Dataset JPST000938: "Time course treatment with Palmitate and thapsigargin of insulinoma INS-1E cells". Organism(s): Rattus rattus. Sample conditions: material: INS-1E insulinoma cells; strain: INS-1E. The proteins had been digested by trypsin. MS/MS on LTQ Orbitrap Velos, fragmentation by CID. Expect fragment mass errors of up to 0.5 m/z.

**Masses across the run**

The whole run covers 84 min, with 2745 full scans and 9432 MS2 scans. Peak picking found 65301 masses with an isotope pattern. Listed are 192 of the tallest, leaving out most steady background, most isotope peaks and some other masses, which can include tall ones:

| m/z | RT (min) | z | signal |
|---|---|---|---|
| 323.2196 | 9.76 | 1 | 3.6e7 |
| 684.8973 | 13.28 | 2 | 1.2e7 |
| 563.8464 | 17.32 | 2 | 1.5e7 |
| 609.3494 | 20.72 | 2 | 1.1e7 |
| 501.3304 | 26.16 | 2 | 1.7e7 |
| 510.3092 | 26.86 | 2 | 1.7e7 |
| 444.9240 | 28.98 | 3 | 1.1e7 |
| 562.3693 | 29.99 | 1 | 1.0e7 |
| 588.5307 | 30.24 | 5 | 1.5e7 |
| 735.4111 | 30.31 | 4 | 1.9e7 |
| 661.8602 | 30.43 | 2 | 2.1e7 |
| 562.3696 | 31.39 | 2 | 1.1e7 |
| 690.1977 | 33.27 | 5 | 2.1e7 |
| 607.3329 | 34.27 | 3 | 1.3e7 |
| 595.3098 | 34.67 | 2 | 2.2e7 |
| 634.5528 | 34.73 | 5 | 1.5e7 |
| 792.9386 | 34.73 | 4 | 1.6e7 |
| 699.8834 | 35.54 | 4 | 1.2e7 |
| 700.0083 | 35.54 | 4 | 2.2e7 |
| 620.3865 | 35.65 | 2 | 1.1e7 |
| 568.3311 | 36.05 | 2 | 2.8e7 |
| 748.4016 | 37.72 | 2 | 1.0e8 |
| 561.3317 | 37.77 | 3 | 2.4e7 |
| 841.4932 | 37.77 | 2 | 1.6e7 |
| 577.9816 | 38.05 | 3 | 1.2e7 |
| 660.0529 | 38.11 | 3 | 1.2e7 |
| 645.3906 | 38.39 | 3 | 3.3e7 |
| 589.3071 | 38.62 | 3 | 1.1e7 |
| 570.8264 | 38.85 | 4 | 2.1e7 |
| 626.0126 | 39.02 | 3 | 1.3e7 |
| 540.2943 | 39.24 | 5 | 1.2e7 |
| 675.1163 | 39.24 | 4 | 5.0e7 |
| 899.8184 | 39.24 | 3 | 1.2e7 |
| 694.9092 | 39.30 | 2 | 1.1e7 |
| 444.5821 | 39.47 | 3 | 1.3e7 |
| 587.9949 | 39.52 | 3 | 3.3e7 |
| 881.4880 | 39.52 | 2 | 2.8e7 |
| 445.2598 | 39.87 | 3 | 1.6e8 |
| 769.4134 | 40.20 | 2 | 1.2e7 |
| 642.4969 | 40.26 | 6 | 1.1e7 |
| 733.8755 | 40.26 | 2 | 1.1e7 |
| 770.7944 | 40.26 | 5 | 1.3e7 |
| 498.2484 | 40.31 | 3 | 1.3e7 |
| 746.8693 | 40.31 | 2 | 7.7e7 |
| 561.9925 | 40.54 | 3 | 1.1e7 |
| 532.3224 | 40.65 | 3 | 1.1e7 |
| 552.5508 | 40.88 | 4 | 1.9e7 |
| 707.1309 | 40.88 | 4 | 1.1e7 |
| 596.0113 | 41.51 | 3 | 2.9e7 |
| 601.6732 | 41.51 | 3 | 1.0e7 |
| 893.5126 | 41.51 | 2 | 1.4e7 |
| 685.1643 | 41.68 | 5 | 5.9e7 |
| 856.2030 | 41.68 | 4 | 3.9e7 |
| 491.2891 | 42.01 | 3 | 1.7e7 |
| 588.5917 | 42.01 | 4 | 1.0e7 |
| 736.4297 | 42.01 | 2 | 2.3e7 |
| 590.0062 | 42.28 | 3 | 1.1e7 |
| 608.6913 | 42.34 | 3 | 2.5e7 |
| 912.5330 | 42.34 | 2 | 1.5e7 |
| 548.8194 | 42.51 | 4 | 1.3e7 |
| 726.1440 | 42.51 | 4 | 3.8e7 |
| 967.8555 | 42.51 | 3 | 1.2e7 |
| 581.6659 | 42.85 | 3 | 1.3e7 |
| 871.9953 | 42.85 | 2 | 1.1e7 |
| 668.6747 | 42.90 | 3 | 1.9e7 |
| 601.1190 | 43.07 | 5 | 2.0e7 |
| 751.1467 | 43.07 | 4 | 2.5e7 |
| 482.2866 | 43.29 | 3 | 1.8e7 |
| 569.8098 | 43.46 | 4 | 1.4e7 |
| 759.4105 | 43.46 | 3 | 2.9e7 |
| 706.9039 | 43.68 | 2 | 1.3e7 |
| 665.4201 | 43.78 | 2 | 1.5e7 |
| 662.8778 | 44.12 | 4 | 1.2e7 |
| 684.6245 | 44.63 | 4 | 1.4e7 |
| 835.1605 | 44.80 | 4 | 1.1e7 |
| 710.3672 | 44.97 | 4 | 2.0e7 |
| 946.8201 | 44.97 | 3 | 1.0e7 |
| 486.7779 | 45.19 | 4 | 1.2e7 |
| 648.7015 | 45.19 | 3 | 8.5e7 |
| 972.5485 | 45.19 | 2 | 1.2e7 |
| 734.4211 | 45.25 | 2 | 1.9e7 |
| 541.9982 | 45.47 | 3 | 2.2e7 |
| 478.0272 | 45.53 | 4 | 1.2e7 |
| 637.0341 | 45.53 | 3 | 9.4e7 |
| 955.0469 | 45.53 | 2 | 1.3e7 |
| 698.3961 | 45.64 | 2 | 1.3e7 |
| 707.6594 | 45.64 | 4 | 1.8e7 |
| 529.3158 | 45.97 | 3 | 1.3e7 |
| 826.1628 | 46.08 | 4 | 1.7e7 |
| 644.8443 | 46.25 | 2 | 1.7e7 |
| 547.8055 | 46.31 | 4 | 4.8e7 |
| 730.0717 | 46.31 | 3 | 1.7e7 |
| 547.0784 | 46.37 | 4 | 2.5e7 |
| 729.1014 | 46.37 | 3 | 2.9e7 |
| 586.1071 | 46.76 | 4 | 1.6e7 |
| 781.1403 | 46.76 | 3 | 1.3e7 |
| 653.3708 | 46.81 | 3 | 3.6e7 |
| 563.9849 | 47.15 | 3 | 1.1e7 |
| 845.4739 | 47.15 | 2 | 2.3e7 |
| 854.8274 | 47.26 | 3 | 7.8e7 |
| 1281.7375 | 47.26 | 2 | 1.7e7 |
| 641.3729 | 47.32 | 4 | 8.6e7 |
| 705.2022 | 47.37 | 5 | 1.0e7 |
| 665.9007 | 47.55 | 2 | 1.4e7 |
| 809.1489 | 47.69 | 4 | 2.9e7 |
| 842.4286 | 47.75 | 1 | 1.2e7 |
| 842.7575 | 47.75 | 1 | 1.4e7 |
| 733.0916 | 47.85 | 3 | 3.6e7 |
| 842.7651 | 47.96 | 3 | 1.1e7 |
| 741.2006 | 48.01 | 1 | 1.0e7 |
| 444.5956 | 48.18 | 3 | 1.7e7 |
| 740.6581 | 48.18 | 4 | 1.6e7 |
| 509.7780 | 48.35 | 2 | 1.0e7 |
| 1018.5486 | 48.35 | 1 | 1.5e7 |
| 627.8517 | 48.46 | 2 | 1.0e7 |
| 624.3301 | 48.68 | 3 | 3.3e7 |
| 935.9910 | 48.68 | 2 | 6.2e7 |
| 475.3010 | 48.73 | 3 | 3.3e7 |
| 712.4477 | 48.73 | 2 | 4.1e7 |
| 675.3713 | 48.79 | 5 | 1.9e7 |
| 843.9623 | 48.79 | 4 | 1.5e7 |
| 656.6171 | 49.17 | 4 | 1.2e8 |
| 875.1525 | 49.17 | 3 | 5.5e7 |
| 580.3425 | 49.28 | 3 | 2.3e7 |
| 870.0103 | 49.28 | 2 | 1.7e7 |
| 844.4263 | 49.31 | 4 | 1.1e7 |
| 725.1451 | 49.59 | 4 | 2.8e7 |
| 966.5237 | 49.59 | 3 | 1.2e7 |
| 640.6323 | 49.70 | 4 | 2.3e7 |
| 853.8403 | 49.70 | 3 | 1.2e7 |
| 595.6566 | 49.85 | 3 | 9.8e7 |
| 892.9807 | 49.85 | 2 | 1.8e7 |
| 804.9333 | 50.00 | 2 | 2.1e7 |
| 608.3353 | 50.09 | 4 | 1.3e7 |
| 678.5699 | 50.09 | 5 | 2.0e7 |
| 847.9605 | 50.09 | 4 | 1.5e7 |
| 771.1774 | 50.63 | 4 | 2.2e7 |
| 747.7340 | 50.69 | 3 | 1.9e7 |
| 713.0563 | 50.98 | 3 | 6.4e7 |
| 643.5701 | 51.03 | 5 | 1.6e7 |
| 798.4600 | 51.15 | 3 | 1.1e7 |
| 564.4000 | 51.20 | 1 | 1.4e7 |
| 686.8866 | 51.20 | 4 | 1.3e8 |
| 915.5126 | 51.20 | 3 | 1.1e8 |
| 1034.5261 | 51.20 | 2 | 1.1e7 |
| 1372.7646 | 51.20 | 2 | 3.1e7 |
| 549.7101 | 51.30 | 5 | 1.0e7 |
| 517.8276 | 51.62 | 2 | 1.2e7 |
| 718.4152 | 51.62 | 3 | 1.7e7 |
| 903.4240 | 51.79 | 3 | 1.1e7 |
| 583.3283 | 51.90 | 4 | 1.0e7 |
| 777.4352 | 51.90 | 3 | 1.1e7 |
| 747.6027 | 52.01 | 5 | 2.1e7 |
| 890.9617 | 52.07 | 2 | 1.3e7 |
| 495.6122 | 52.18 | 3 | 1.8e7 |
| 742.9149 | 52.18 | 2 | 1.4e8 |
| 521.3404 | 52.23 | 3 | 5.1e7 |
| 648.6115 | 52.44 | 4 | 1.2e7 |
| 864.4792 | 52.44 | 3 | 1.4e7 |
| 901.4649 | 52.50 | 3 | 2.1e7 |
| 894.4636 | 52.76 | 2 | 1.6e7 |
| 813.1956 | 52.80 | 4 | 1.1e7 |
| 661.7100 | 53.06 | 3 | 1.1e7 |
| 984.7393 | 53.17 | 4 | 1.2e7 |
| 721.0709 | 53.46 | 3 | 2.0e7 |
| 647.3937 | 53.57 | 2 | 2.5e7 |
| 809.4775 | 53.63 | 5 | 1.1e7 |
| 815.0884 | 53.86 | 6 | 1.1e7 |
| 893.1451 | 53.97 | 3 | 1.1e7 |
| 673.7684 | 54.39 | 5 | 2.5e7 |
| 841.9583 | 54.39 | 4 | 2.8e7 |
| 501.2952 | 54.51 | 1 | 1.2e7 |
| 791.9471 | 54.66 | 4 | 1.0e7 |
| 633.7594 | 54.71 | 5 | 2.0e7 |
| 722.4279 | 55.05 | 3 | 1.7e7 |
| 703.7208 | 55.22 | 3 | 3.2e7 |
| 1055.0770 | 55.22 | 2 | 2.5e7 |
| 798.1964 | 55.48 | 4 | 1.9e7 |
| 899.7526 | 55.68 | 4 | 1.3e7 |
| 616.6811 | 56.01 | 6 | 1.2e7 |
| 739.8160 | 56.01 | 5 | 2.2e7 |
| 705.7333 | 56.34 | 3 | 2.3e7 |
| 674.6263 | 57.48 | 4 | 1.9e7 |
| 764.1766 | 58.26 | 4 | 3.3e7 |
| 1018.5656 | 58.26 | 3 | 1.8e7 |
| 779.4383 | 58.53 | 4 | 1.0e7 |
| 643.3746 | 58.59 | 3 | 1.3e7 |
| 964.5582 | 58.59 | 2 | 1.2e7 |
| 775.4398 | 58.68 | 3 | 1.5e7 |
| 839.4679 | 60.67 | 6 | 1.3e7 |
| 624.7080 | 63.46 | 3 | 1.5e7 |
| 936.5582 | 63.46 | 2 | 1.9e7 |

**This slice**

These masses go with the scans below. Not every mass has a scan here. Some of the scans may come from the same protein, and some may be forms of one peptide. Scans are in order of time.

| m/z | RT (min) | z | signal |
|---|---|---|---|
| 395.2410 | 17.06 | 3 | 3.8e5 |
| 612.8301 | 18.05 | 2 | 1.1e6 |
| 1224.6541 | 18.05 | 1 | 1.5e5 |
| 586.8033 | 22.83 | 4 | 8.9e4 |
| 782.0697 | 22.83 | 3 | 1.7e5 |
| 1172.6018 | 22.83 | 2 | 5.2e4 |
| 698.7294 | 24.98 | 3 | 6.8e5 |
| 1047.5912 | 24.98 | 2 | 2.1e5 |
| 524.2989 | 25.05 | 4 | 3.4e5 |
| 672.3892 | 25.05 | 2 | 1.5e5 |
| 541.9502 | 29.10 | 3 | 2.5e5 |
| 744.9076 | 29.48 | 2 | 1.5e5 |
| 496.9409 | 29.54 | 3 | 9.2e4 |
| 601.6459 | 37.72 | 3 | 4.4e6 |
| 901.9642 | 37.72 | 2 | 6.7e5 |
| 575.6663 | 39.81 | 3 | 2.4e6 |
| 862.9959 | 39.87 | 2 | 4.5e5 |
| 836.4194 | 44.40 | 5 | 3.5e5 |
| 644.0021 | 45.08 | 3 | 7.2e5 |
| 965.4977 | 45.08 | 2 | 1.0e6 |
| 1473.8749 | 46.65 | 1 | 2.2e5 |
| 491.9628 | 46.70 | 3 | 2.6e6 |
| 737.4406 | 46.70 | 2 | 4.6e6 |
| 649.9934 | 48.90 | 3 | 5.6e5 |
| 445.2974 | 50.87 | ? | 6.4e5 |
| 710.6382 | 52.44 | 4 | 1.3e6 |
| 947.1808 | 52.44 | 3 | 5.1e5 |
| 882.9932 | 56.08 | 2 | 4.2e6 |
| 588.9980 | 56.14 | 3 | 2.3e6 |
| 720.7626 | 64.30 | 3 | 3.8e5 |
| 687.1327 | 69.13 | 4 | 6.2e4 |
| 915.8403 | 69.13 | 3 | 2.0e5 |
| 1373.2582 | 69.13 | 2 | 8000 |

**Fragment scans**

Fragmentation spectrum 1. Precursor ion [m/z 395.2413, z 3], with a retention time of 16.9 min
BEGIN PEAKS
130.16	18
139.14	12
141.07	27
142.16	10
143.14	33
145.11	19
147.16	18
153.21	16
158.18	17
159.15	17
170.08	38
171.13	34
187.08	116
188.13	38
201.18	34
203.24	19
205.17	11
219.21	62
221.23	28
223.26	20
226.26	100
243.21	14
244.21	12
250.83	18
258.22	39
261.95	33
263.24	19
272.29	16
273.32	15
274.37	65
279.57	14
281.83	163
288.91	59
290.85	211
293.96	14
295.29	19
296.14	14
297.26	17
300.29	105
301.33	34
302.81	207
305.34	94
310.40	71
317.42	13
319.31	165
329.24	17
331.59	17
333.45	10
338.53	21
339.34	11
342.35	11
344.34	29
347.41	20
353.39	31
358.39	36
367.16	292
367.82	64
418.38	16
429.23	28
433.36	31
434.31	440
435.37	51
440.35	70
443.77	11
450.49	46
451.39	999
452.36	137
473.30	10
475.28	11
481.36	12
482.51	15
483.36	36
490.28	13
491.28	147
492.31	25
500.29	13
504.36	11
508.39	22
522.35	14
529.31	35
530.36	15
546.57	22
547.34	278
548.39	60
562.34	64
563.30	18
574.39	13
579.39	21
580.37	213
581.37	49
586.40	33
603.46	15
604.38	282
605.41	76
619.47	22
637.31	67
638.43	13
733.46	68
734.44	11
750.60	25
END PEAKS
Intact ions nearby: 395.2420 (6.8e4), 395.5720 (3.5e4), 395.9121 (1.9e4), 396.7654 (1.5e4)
Assigned peaks: nothing assigned
Putative IDs: unknown

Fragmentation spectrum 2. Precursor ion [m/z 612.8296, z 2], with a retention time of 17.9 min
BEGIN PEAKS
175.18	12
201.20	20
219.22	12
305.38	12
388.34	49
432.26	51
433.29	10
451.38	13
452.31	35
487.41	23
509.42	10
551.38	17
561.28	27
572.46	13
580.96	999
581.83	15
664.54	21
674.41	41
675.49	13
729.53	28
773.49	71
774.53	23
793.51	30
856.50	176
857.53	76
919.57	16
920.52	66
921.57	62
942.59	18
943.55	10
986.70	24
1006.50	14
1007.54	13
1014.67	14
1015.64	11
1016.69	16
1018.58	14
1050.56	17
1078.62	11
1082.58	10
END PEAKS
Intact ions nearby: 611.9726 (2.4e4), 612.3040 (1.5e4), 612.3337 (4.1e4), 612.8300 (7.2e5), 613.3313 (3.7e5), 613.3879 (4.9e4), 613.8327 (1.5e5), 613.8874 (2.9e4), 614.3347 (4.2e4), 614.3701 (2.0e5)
Assigned peaks:
175.18 y1
432.26 y3
433.29 y3 isotope
452.31 b1
561.28 y4
664.54 b3
674.41 y5
675.49 y5 isotope
773.49 y6
774.53 y6 isotope
793.51 b4
921.57 b5
1050.56 b6
Putative IDs:
#1 [+304.2054]-M[+15.9949]VLEQER | 0.90

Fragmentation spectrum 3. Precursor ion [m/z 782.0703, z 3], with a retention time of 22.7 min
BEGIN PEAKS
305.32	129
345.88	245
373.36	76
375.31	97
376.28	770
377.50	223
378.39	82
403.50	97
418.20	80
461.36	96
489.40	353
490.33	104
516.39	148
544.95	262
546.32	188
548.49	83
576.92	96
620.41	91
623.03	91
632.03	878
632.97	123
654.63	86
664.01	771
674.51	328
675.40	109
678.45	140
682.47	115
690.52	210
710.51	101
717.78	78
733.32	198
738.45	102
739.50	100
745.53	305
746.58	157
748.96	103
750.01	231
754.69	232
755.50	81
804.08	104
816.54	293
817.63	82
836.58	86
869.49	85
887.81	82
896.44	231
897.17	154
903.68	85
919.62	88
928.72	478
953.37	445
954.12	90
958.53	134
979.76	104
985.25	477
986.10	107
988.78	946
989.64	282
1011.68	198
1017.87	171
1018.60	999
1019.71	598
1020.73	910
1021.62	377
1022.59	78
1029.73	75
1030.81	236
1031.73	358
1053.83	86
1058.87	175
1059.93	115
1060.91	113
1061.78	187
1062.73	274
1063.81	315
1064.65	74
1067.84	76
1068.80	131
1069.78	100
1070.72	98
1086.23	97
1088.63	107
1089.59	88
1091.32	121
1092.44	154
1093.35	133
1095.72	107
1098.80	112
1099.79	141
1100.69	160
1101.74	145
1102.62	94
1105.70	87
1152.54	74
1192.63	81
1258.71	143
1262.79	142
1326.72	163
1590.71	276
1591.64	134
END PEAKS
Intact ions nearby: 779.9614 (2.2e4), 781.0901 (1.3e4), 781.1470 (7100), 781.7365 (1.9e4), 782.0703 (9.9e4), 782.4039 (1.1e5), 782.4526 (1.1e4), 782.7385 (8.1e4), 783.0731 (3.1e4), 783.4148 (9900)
Assigned peaks:
373.36 b5^2+
376.28 b1
461.36 a2
489.40 b2
490.33 b2 isotope
546.32 b3
548.49 y6^2+
576.92 y7^2+
620.41 y8^2+
664.01 y9^2+
674.51 b4
675.40 b4 isotope
738.45 b13^2+
745.53 b5
746.58 b5 isotope
816.54 b6
817.63 b6 isotope
869.49 y4
903.68 b7
928.72 y15^2+
985.25 y16^2+
1018.60 b8
1019.71 b8 isotope
1095.72 y6
1105.70 b9
1152.54 y7
1192.63 b10
1326.72 y9
1590.71 b14
1591.64 b14 isotope
Putative IDs:
#1 [+304.2054]-ALGQAASDSSGPEDM[+15.9949]K[+304.2054]R | 0.99

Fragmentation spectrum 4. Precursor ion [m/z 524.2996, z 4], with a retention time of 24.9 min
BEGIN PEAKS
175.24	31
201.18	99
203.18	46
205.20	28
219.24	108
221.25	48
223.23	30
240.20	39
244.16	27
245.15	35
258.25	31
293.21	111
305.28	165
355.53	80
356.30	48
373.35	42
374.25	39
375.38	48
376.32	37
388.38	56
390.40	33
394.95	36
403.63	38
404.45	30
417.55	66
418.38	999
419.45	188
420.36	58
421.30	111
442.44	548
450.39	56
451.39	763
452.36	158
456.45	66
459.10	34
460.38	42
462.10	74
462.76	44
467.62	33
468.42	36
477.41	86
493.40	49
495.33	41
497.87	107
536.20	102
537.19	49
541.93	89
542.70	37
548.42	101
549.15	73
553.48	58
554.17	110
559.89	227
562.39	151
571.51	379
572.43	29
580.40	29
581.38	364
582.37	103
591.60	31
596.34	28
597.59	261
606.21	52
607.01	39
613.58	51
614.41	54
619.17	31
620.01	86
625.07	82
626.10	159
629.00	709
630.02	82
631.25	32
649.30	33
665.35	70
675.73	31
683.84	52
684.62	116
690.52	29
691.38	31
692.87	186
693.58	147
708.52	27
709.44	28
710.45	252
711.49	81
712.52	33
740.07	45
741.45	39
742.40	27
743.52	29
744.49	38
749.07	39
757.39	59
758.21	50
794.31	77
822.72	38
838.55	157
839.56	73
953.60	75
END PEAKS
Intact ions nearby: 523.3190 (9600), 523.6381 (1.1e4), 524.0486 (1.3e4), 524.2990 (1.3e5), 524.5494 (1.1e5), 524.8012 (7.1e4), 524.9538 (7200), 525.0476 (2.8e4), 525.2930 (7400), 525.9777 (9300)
Assigned peaks:
390.40 a1
418.38 b1
419.45 b1 isotope
442.44 y2^2+
451.39 y1
452.36 y1 isotope
477.41 b5^2+
541.93 b6^2+
559.89 y8^3+
562.39 y4-H2O^2+
571.51 y4^2+
581.38 b2
582.37 b2 isotope
597.59 b7-H2O^2+
620.01 y5-H2O^2+
629.00 y5^2+
692.87 y6^2+
710.45 b3
711.49 b3 isotope
838.55 b4
839.56 b4 isotope
953.60 b5
Putative IDs:
#1 [+304.2054]-IYEQDEEK[+304.2054]K[+304.2054] | 0.99

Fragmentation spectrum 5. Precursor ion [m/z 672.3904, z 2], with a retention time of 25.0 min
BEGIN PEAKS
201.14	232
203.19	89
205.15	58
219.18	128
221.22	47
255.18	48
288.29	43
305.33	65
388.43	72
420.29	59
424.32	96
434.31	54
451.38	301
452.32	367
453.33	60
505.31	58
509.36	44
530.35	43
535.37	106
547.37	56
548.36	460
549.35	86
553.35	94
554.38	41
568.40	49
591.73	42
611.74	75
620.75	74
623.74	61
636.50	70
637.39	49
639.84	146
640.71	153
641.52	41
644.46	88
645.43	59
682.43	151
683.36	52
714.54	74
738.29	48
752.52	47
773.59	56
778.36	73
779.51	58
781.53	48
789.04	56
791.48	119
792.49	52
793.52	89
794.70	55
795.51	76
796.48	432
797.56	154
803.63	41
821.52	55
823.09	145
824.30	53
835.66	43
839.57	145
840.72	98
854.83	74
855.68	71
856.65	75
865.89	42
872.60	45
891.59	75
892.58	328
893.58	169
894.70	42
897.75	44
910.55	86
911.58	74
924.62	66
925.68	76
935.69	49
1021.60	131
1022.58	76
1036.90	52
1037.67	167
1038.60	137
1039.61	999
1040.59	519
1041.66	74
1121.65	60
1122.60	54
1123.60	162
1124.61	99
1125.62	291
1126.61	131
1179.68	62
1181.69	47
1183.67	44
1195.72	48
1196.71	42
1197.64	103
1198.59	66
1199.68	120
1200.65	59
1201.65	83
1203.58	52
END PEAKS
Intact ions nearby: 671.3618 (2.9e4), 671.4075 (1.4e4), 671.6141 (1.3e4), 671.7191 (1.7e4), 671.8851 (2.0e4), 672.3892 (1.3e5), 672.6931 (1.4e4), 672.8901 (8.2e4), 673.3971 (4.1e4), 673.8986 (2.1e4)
Assigned peaks:
434.31 y1-NH3
451.38 y1
548.36 b3 or y2
778.36 b5-H2O
796.48 y4 or b5
Putative IDs:
#1 [+304.2054]-GGEFTPK[+304.2054] | 0.50

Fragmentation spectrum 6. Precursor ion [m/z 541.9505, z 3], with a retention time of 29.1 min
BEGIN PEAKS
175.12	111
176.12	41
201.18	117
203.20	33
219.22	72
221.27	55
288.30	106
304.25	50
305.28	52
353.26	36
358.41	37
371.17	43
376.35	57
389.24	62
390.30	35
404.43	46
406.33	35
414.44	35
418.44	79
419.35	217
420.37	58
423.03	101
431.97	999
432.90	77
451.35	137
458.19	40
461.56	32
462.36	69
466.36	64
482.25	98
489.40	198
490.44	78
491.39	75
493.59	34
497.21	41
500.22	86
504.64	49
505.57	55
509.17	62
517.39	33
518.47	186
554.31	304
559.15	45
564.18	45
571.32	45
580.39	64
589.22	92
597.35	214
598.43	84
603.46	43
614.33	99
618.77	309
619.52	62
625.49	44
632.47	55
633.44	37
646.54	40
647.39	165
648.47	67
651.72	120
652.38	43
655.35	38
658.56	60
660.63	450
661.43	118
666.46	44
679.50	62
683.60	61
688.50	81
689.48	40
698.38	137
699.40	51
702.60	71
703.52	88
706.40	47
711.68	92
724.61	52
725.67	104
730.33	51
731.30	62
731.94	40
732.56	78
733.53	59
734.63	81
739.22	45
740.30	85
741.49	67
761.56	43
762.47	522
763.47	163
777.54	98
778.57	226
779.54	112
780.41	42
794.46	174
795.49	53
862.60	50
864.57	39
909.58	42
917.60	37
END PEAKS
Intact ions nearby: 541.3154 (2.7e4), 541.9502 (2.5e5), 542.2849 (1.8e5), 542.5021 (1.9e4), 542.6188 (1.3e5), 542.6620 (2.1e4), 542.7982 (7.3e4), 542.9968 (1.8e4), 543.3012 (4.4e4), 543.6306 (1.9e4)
Assigned peaks:
175.12 y1
288.30 y7^3+
304.25 y2
419.35 b1
420.37 b1 isotope
431.97 y7^2+
489.40 y8^2+
518.47 b2
597.35 y5-NH3
598.43 y5-NH3 isotope
614.33 y5
647.39 b3
648.47 b3 isotope
660.63 b9^2+
698.38 y6-NH3
699.40 y6-NH3 isotope
725.67 b10^2+
762.47 b4
763.47 b4 isotope
909.58 b5
Putative IDs:
#1 [+304.2054]-NVEDFTGPRER | 0.99

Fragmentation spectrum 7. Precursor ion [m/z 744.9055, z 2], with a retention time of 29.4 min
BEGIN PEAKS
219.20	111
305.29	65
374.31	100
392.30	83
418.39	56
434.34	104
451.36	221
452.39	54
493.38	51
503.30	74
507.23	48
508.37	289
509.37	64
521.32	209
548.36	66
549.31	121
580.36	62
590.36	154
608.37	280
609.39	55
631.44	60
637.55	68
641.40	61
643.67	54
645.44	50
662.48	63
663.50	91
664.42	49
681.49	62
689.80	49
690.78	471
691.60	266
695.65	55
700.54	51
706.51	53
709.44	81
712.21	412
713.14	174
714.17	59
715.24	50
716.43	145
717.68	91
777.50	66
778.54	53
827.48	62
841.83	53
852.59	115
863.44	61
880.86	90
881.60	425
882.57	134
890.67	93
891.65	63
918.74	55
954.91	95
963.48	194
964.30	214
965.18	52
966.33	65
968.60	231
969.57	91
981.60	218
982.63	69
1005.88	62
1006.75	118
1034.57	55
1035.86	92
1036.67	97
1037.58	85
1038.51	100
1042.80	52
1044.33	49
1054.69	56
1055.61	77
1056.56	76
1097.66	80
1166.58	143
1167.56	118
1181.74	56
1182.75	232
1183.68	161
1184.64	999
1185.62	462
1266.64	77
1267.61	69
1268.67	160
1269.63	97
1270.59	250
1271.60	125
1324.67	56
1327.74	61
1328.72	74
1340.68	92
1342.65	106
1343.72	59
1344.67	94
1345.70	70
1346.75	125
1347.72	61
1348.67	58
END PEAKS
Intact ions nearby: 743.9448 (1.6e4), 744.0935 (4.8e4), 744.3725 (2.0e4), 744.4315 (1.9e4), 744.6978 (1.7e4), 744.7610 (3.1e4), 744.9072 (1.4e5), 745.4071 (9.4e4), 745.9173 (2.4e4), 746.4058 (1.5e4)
Assigned peaks:
392.30 b1
434.34 y1-NH3
451.36 y1
452.39 y1 isotope
493.38 a2
503.30 b2-H2O
508.37 y2
509.37 y2 isotope
521.32 b2
549.31 y7^2+
580.36 a3
590.36 b3-H2O
608.37 b3
609.39 b3 isotope
637.55 y3
852.59 b5
863.44 y5-H2O
881.60 y5
882.57 y5 isotope
963.48 b6-H2O
968.60 y6
969.57 y6 isotope
981.60 b6
982.63 b6 isotope
1038.51 b7
1097.66 y7
Putative IDs:
#1 [+304.2054]-SESPFEGK[+304.2054] | 0.95

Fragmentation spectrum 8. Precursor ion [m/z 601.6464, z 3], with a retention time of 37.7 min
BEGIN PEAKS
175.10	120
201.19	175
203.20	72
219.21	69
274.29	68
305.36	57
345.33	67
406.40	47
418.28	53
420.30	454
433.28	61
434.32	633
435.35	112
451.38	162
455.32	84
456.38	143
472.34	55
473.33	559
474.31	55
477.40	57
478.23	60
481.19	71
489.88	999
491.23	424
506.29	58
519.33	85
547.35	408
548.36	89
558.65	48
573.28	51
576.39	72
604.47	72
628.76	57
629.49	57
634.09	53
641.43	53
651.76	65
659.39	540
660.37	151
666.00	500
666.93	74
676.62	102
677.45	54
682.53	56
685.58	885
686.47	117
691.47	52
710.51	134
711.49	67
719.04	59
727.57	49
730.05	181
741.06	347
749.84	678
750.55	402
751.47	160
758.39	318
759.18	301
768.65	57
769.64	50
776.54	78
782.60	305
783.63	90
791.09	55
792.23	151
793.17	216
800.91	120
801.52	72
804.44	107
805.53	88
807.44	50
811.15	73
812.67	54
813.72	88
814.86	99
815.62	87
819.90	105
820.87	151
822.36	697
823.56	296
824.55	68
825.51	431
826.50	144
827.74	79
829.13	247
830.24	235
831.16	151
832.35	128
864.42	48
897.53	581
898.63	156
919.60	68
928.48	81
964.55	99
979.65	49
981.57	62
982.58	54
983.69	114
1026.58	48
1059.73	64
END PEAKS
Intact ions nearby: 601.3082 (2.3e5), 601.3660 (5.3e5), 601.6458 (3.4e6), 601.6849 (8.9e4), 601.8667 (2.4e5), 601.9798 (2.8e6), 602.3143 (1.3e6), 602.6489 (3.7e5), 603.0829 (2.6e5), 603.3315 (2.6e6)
Assigned peaks:
175.10 y1
345.33 y3
434.32 b1
435.35 b1 isotope
455.32 y4-H2O
473.33 y4
474.31 y4 isotope
489.88 y8^2+
491.23 b5^2+
519.33 a2
547.35 b2 or y9^2+
659.39 y6
660.37 y6 isotope
666.00 b8^2+
682.53 a3
685.58 y11^2+
710.51 b3
711.49 b3 isotope
730.05 b9^2+
758.39 b10^2+
804.44 y7-H2O
807.44 b4-H2O
814.86 b11^2+
822.36 y7
825.51 b4
826.50 b4 isotope
964.55 b5-NH3
981.57 b5
Putative IDs:
#1 [+304.2054]-ELYDRYGEQGLR | 0.99

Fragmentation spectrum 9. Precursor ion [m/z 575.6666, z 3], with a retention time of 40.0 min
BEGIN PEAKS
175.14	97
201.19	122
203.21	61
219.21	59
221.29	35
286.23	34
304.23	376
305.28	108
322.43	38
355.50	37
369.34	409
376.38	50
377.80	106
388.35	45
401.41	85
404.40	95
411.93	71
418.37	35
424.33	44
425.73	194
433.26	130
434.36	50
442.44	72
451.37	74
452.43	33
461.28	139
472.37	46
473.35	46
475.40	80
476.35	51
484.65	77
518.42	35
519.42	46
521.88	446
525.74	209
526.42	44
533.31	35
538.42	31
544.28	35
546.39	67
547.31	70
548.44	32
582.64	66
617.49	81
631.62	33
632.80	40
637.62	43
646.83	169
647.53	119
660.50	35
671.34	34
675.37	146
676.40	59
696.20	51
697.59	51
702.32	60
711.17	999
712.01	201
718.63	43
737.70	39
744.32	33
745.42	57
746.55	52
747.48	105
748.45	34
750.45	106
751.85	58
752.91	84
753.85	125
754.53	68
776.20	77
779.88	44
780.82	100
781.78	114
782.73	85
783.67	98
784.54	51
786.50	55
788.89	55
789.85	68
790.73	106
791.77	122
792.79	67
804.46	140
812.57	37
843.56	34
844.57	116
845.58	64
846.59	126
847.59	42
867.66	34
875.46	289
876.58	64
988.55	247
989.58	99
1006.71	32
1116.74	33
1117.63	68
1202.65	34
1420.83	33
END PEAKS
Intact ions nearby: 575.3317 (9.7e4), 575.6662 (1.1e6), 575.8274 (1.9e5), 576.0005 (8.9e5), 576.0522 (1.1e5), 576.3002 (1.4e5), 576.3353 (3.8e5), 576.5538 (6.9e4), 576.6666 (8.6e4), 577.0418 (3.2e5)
Assigned peaks:
175.14 y1
286.23 y2-H2O
304.23 y2
369.34 b1^2+
425.73 b2^2+
433.26 y3
434.36 y3 isotope
461.28 b3^2+
525.74 b4^2+
544.28 y4-H2O
646.83 b6^2+
675.37 y5
676.40 y5 isotope
711.17 b7^2+
737.70 b1
804.46 y6
875.46 y7
876.58 y7 isotope
988.55 y8
989.58 y8 isotope
Putative IDs:
#1 [+304.2054]-K[+304.2054]IAELEEER | 0.99

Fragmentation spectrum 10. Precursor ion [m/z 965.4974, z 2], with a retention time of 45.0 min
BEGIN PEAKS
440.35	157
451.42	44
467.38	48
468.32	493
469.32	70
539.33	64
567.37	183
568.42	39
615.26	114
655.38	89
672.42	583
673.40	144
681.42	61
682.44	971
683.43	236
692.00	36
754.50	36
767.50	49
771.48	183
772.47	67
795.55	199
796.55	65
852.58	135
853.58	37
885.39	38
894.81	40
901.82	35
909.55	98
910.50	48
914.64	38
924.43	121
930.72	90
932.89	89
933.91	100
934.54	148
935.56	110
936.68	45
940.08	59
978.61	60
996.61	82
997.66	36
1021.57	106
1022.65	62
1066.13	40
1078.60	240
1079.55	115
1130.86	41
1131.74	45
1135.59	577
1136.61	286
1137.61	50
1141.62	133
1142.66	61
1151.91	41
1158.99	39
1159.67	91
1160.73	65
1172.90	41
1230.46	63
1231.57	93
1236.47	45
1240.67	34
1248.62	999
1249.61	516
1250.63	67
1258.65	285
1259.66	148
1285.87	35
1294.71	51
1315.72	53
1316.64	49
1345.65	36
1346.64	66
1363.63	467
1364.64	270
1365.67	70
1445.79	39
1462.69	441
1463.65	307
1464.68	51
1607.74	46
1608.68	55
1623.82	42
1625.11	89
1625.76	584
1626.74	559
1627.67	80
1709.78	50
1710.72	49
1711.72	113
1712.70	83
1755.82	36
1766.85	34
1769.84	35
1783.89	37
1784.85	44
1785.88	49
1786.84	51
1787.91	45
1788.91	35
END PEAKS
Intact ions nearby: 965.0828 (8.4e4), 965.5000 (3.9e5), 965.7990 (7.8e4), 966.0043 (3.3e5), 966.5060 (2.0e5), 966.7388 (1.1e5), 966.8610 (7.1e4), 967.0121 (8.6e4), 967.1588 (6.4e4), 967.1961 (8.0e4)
Assigned peaks:
440.35 a1
468.32 b1
469.32 b1 isotope
539.33 a2
567.37 b2
615.26 y5
655.38 y6-NH3
672.42 y6
673.40 y6 isotope
682.44 b3
683.43 b3 isotope
754.50 y7-NH3
767.50 a4
771.48 y7
772.47 y7 isotope
795.55 b4
796.55 b4 isotope
852.58 b5
853.58 b5 isotope
909.55 b6
910.50 b6 isotope
934.54 y8
935.56 y8 isotope
978.61 b7-H2O
996.61 b7
997.66 b7 isotope
1021.57 y9
1022.65 y9 isotope
1078.60 y10
1079.55 y10 isotope
1135.59 y11
1136.61 y11 isotope
1141.62 b8-H2O
1142.66 b8-H2O isotope
1159.67 b8
1160.73 b8 isotope
1231.57 y12-NH3
1240.67 b9-H2O
1248.62 y12
1249.61 y12 isotope
1258.65 b9
1259.66 b9 isotope
1315.72 b10
1316.64 b10 isotope
1345.65 y13-H2O
1346.64 y13-NH3
1363.63 y13
1364.64 y13 isotope
1445.79 y14-NH3
1462.69 y14
1463.65 y14 isotope
1623.82 b13-H2O
1755.82 b14
Putative IDs:
#1 [+304.2054]-YVDLGGSYVGPTQNR | 0.99

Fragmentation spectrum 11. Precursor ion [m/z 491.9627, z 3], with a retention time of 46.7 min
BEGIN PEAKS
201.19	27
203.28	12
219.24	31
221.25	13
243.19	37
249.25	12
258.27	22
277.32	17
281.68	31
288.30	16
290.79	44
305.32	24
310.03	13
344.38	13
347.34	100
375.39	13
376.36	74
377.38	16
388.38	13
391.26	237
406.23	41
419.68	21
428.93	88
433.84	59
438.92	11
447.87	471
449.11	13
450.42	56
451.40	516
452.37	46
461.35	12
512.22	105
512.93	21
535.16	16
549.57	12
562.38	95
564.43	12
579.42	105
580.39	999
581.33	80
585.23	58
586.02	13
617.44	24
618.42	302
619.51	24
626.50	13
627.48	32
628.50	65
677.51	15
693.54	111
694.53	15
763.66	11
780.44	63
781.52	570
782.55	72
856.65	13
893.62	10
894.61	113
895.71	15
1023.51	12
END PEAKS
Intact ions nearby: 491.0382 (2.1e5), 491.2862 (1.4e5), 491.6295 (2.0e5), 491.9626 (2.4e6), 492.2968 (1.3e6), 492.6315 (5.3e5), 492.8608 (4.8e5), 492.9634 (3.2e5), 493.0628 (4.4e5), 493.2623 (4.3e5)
Assigned peaks:
290.79 y2^2+
347.34 y3^2+
376.36 b1
377.38 b1 isotope
391.26 b4^2+
428.93 y4^2+
447.87 b5^2+
451.40 y1
452.37 y1 isotope
512.22 b6^2+
562.38 y2-H2O
580.39 y2
581.33 y2 isotope
618.42 b3
619.51 b3 isotope
693.54 y3
694.53 y3 isotope
781.52 b4
782.55 b4 isotope
894.61 b5
895.71 b5 isotope
Putative IDs:
#1 [+304.2054]-ALEYIEK[+304.2054] | 0.99

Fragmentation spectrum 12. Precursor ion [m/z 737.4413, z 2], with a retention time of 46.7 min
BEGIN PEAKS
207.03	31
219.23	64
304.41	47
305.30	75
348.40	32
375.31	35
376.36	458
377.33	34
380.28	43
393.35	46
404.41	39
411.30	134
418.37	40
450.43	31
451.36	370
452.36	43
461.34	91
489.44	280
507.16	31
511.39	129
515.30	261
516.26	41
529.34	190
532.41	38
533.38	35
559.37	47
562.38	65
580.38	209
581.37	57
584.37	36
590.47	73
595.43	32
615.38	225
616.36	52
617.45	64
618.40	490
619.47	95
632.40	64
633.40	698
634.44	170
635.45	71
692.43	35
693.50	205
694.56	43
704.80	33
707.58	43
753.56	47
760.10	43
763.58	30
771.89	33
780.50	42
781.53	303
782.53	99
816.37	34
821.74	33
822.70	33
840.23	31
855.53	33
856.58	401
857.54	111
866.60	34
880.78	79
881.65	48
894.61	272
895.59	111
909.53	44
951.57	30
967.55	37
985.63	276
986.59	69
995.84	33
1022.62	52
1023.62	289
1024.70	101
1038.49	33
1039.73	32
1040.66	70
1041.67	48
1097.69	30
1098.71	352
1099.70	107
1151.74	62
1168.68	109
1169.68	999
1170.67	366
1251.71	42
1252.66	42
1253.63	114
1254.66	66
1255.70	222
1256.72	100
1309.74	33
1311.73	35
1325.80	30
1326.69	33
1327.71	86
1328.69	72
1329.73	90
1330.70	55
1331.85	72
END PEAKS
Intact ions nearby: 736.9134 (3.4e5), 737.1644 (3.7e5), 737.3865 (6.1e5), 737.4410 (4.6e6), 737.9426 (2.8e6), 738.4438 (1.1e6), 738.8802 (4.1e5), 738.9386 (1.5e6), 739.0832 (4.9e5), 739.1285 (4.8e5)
The same neutral mass as scan 11, at another charge and at about the same time. Recurring here: scan 11's b1, b3, b4, b5, y1, y2 and y3.
Assigned peaks:
348.40 a1
376.36 b1
377.33 b1 isotope
451.36 y1
452.36 y1 isotope
461.34 a2
489.44 b2
562.38 y2-H2O
580.38 y2
581.37 y2 isotope
590.47 a3
618.40 b3
619.47 b3 isotope
693.50 y3
694.56 y3 isotope
763.58 b4-H2O
781.53 b4
782.53 b4 isotope
856.58 y4
857.54 y4 isotope
866.60 a5
894.61 b5
895.59 b5 isotope
967.55 y5-H2O
985.63 y5
986.59 y5 isotope
1023.62 b6
1024.70 b6 isotope
1098.71 y6
1099.70 y6 isotope
Putative IDs:
#1 [+304.2054]-ALEYIEK[+304.2054] | 0.99

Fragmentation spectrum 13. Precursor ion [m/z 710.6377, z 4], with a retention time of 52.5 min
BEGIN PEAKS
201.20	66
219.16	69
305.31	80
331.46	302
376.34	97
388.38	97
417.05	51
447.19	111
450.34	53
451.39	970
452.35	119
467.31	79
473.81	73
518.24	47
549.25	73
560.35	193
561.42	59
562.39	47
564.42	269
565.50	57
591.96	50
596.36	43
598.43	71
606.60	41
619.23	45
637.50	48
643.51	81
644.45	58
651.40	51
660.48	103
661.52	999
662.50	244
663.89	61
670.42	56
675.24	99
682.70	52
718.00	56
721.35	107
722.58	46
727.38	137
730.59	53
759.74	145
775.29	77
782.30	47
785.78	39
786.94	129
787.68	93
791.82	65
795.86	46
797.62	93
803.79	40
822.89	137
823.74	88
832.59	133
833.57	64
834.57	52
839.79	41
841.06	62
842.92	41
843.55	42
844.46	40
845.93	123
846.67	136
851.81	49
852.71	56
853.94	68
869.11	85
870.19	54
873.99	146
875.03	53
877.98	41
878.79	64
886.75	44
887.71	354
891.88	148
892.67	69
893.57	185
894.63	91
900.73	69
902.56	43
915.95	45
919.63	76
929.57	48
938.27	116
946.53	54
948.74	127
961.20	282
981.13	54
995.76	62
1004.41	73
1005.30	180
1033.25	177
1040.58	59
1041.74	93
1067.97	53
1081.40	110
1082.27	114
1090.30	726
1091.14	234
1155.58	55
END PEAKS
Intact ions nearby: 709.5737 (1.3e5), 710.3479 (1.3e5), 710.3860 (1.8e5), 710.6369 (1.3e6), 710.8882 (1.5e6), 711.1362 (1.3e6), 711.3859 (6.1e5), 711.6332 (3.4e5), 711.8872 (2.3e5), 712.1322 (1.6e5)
Assigned peaks:
331.46 y3^2+
376.34 b1
388.38 y4^2+
447.19 b2 or b5^2+
451.39 y1
452.35 y1 isotope
560.35 b3
561.42 b3 isotope
564.42 y2
565.50 y2 isotope
643.51 y3-H2O
661.52 y3
662.50 y3 isotope
832.59 y5
833.57 y5 isotope
887.71 b10^2+
893.57 b5
894.63 b5 isotope
900.73 y11^2+
902.56 y6-NH3
919.63 y6
961.20 b11^2+
1033.25 b13^2+
1040.58 b6
1090.30 b14^2+
1155.58 b7
Putative IDs:
#1 [+304.2054]-AAIDW[+31.9898]FDGK[+304.2054]EFSGNPIK[+304.2054] | 0.90

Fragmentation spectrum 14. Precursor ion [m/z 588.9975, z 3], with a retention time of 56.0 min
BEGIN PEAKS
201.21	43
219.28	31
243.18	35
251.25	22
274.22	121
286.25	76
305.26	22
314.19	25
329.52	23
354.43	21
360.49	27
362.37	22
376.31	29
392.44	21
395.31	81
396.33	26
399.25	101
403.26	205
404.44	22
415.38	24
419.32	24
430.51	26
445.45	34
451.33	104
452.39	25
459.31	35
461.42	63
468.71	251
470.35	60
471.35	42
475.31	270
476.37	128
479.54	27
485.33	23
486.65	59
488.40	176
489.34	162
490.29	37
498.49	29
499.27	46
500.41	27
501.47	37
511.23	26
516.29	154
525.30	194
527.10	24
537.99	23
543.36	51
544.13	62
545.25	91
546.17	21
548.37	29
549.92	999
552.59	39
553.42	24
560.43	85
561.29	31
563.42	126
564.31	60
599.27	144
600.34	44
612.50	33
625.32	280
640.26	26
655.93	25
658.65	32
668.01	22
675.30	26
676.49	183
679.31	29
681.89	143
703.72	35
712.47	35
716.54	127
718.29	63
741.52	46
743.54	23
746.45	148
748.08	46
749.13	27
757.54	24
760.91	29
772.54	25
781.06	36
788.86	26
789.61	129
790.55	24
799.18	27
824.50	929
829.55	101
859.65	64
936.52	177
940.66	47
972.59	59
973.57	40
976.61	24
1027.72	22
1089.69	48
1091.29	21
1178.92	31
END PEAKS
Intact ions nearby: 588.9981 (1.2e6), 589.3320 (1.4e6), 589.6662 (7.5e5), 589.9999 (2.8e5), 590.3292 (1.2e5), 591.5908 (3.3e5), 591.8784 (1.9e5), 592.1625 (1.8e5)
Assigned peaks:
274.22 y2
362.37 b1
395.31 b5^2+
403.26 y3
404.44 y3 isotope
415.38 y7^2+
459.31 b2-NH3
468.71 b6^2+
516.29 y4
525.30 b7^2+
545.25 y9^2+ or b3-H2O
563.42 b3
564.31 b3 isotope
625.32 b9^2+
676.49 b4
681.89 b10^2+
716.54 y6
746.45 b11^2+
772.54 b5-NH3
789.61 b5
790.55 b5 isotope
824.50 b12^2+
829.55 y7
936.52 b6
976.61 y8
1089.69 y9
Putative IDs:
#1 [+304.2054]-GNSIIM[+15.9949]LEALERV | 0.99

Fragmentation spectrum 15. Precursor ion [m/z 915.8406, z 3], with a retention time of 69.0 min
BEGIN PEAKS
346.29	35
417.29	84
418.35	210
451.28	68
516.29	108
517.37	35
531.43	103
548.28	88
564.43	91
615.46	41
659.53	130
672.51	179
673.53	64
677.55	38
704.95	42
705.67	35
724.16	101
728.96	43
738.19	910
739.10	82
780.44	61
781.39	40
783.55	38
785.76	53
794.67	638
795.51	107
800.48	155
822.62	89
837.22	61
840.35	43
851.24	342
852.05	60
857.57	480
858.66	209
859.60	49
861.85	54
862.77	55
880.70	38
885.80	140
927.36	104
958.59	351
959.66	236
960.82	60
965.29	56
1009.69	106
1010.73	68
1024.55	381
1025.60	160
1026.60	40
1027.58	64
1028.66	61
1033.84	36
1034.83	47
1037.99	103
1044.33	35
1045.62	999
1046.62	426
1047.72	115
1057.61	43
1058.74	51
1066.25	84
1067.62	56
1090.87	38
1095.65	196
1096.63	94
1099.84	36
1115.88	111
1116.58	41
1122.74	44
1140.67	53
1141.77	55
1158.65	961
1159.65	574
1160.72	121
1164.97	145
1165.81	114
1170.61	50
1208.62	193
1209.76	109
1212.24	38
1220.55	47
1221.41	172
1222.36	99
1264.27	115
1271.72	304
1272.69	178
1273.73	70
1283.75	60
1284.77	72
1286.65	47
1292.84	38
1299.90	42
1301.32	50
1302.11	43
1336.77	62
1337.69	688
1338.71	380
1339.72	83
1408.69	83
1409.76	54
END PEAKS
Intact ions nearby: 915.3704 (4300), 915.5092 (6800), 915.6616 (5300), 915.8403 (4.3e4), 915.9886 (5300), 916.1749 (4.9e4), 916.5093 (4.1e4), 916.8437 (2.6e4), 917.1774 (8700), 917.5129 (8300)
Assigned peaks:
417.29 y3
418.35 b1
516.29 y4
517.37 y4 isotope
531.43 b2
615.46 y5
659.53 b3
672.51 y6
673.53 y6 isotope
704.95 y13^2+
738.19 b10^2+
794.67 b11^2+
800.48 y7
822.62 b4
851.24 b12^2+
857.57 y8
858.66 y8 isotope
958.59 y9
959.66 y9 isotope
1024.55 b6
1025.60 b6 isotope
1027.58 y10-H2O
1037.99 b16^2+
1045.62 y10
1046.62 y10 isotope
1066.25 b17^2+
1067.62 a7
1095.65 b7
1096.63 b7 isotope
1115.88 b18^2+
1140.67 y11-H2O
1158.65 y11
1159.65 y11 isotope
1164.97 y21^2+ or b19^2+
1208.62 b8
1209.76 b8 isotope
1271.72 y12
1272.69 y12 isotope
1337.69 b9
1338.71 b9 isotope
1408.69 y13
1409.76 y13 isotope
Putative IDs:
#1 [+304.2054]-LLQYSDALEHLLSTGQGVVLER | 0.99

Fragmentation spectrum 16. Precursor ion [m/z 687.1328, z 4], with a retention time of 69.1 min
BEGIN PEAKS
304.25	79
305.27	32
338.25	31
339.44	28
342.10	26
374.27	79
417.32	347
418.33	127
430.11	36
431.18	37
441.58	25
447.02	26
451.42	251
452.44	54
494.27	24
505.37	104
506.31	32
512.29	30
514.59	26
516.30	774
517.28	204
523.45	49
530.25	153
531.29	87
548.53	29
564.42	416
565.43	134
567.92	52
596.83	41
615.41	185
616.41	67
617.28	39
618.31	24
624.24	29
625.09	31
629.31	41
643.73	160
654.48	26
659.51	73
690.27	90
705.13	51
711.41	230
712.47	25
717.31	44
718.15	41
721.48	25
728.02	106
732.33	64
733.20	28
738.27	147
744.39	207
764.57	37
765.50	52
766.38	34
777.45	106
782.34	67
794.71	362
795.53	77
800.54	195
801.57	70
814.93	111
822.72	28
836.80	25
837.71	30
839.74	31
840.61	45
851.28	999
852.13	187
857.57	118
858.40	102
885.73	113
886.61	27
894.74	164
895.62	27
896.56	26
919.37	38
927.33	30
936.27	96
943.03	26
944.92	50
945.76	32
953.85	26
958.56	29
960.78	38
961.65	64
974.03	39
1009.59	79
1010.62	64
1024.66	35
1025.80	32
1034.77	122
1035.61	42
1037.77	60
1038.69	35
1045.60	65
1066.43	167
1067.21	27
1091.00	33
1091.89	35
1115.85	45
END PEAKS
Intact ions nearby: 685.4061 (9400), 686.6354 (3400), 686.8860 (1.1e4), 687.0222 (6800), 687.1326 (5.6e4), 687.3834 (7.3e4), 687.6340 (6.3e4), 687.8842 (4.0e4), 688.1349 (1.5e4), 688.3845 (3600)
The same neutral mass as scan 15, at another charge and at about the same time. Recurring here: that scan's b17^2+, y3, y4, y5, y7, y8, y9 and y10.
Assigned peaks:
304.25 y2
417.32 y3
516.30 y4
517.28 y4 isotope
615.41 y5
616.41 y5 isotope
654.48 y6-H2O
659.51 b3
738.27 b10^2+
794.71 b11^2+
800.54 y7
801.57 y7 isotope
851.28 b12^2+
857.57 y8
885.73 b13-H2O^2+
894.74 b13^2+
936.27 b14-H2O^2+
958.56 y9
1024.66 b6
1045.60 y10
1066.43 b17^2+
Putative IDs:
#1 [+304.2054]-LLQYSDALEHLLSTGQGVVLER | 0.99

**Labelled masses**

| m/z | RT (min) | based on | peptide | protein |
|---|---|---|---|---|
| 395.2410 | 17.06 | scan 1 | unknown | - |
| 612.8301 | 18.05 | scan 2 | [+304.2054]-M[+15.9949]VLEQER | Kif5b |
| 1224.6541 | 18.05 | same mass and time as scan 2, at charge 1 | [+304.2054]-M[+15.9949]VLEQER | Kif5b |
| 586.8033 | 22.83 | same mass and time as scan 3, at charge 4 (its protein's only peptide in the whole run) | [+304.2054]-ALGQAASDSSGPEDM[+15.9949]K[+304.2054]R | Nomo1 (rests on one peptide) |
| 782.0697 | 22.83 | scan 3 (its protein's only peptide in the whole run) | [+304.2054]-ALGQAASDSSGPEDM[+15.9949]K[+304.2054]R | Nomo1 (rests on one peptide) |
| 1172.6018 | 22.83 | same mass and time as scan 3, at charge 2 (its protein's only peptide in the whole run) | [+304.2054]-ALGQAASDSSGPEDM[+15.9949]K[+304.2054]R | Nomo1 (rests on one peptide) |
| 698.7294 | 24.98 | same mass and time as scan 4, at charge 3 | [+304.2054]-IYEQDEEK[+304.2054]K[+304.2054] | Glod4 |
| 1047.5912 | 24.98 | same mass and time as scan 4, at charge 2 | [+304.2054]-IYEQDEEK[+304.2054]K[+304.2054] | Glod4 |
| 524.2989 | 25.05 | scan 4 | [+304.2054]-IYEQDEEK[+304.2054]K[+304.2054] | Glod4 |
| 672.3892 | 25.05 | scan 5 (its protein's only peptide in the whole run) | [+304.2054]-GGEFTPK[+304.2054] (only a guess) | Carbonic anhydrase-related protein 11 (A0ABK0L246), if the peptide is right (rests on one peptide) |
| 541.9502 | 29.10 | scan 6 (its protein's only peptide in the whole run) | [+304.2054]-NVEDFTGPRER | Signal peptidase complex subunit 3 (A6JPH3) (rests on one peptide) |
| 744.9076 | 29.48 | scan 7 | [+304.2054]-SESPFEGK[+304.2054] | Map1b |
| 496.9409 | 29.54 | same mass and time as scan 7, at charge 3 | [+304.2054]-SESPFEGK[+304.2054] | Map1b |
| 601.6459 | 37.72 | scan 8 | [+304.2054]-ELYDRYGEQGLR | Dnaja2 |
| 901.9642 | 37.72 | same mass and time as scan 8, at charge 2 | [+304.2054]-ELYDRYGEQGLR | Dnaja2 |
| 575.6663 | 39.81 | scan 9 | [+304.2054]-K[+304.2054]IAELEEER | Map1b |
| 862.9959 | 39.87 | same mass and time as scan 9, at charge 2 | [+304.2054]-K[+304.2054]IAELEEER | Map1b |
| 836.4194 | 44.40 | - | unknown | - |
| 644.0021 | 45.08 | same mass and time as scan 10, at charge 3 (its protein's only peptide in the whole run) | [+304.2054]-YVDLGGSYVGPTQNR | Maob (rests on one peptide) |
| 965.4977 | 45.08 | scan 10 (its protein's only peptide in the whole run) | [+304.2054]-YVDLGGSYVGPTQNR | Maob (rests on one peptide) |
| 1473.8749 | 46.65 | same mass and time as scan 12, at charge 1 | [+304.2054]-ALEYIEK[+304.2054] | Scg2 |
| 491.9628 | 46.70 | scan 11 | [+304.2054]-ALEYIEK[+304.2054] | Scg2 |
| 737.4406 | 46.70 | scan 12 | [+304.2054]-ALEYIEK[+304.2054] | Scg2 |
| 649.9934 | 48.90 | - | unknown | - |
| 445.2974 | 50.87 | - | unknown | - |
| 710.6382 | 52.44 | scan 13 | [+304.2054]-AAIDW[+31.9898]FDGK[+304.2054]EFSGNPIK[+304.2054] | Fus |
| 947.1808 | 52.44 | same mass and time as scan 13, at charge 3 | [+304.2054]-AAIDW[+31.9898]FDGK[+304.2054]EFSGNPIK[+304.2054] | Fus |
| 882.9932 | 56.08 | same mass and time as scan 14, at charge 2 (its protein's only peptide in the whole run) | [+304.2054]-GNSIIM[+15.9949]LEALERV | Snrpg (rests on one peptide) |
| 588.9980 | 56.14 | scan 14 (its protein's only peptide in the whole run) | [+304.2054]-GNSIIM[+15.9949]LEALERV | Snrpg (rests on one peptide) |
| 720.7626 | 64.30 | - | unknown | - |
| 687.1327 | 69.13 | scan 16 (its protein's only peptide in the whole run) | [+304.2054]-LLQYSDALEHLLSTGQGVVLER | Ndufa10 (rests on one peptide) |
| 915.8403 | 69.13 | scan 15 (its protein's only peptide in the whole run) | [+304.2054]-LLQYSDALEHLLSTGQGVVLER | Ndufa10 (rests on one peptide) |
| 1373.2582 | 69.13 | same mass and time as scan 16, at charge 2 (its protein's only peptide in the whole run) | [+304.2054]-LLQYSDALEHLLSTGQGVVLER | Ndufa10 (rests on one peptide) |

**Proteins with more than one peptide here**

- Scans 7 and 9: 2 peptides of Microtubule-associated protein 1B (Map1b, P15205, Rattus norvegicus). These scans cover residues 327-335 and 1418-1425 of its 2461 residues.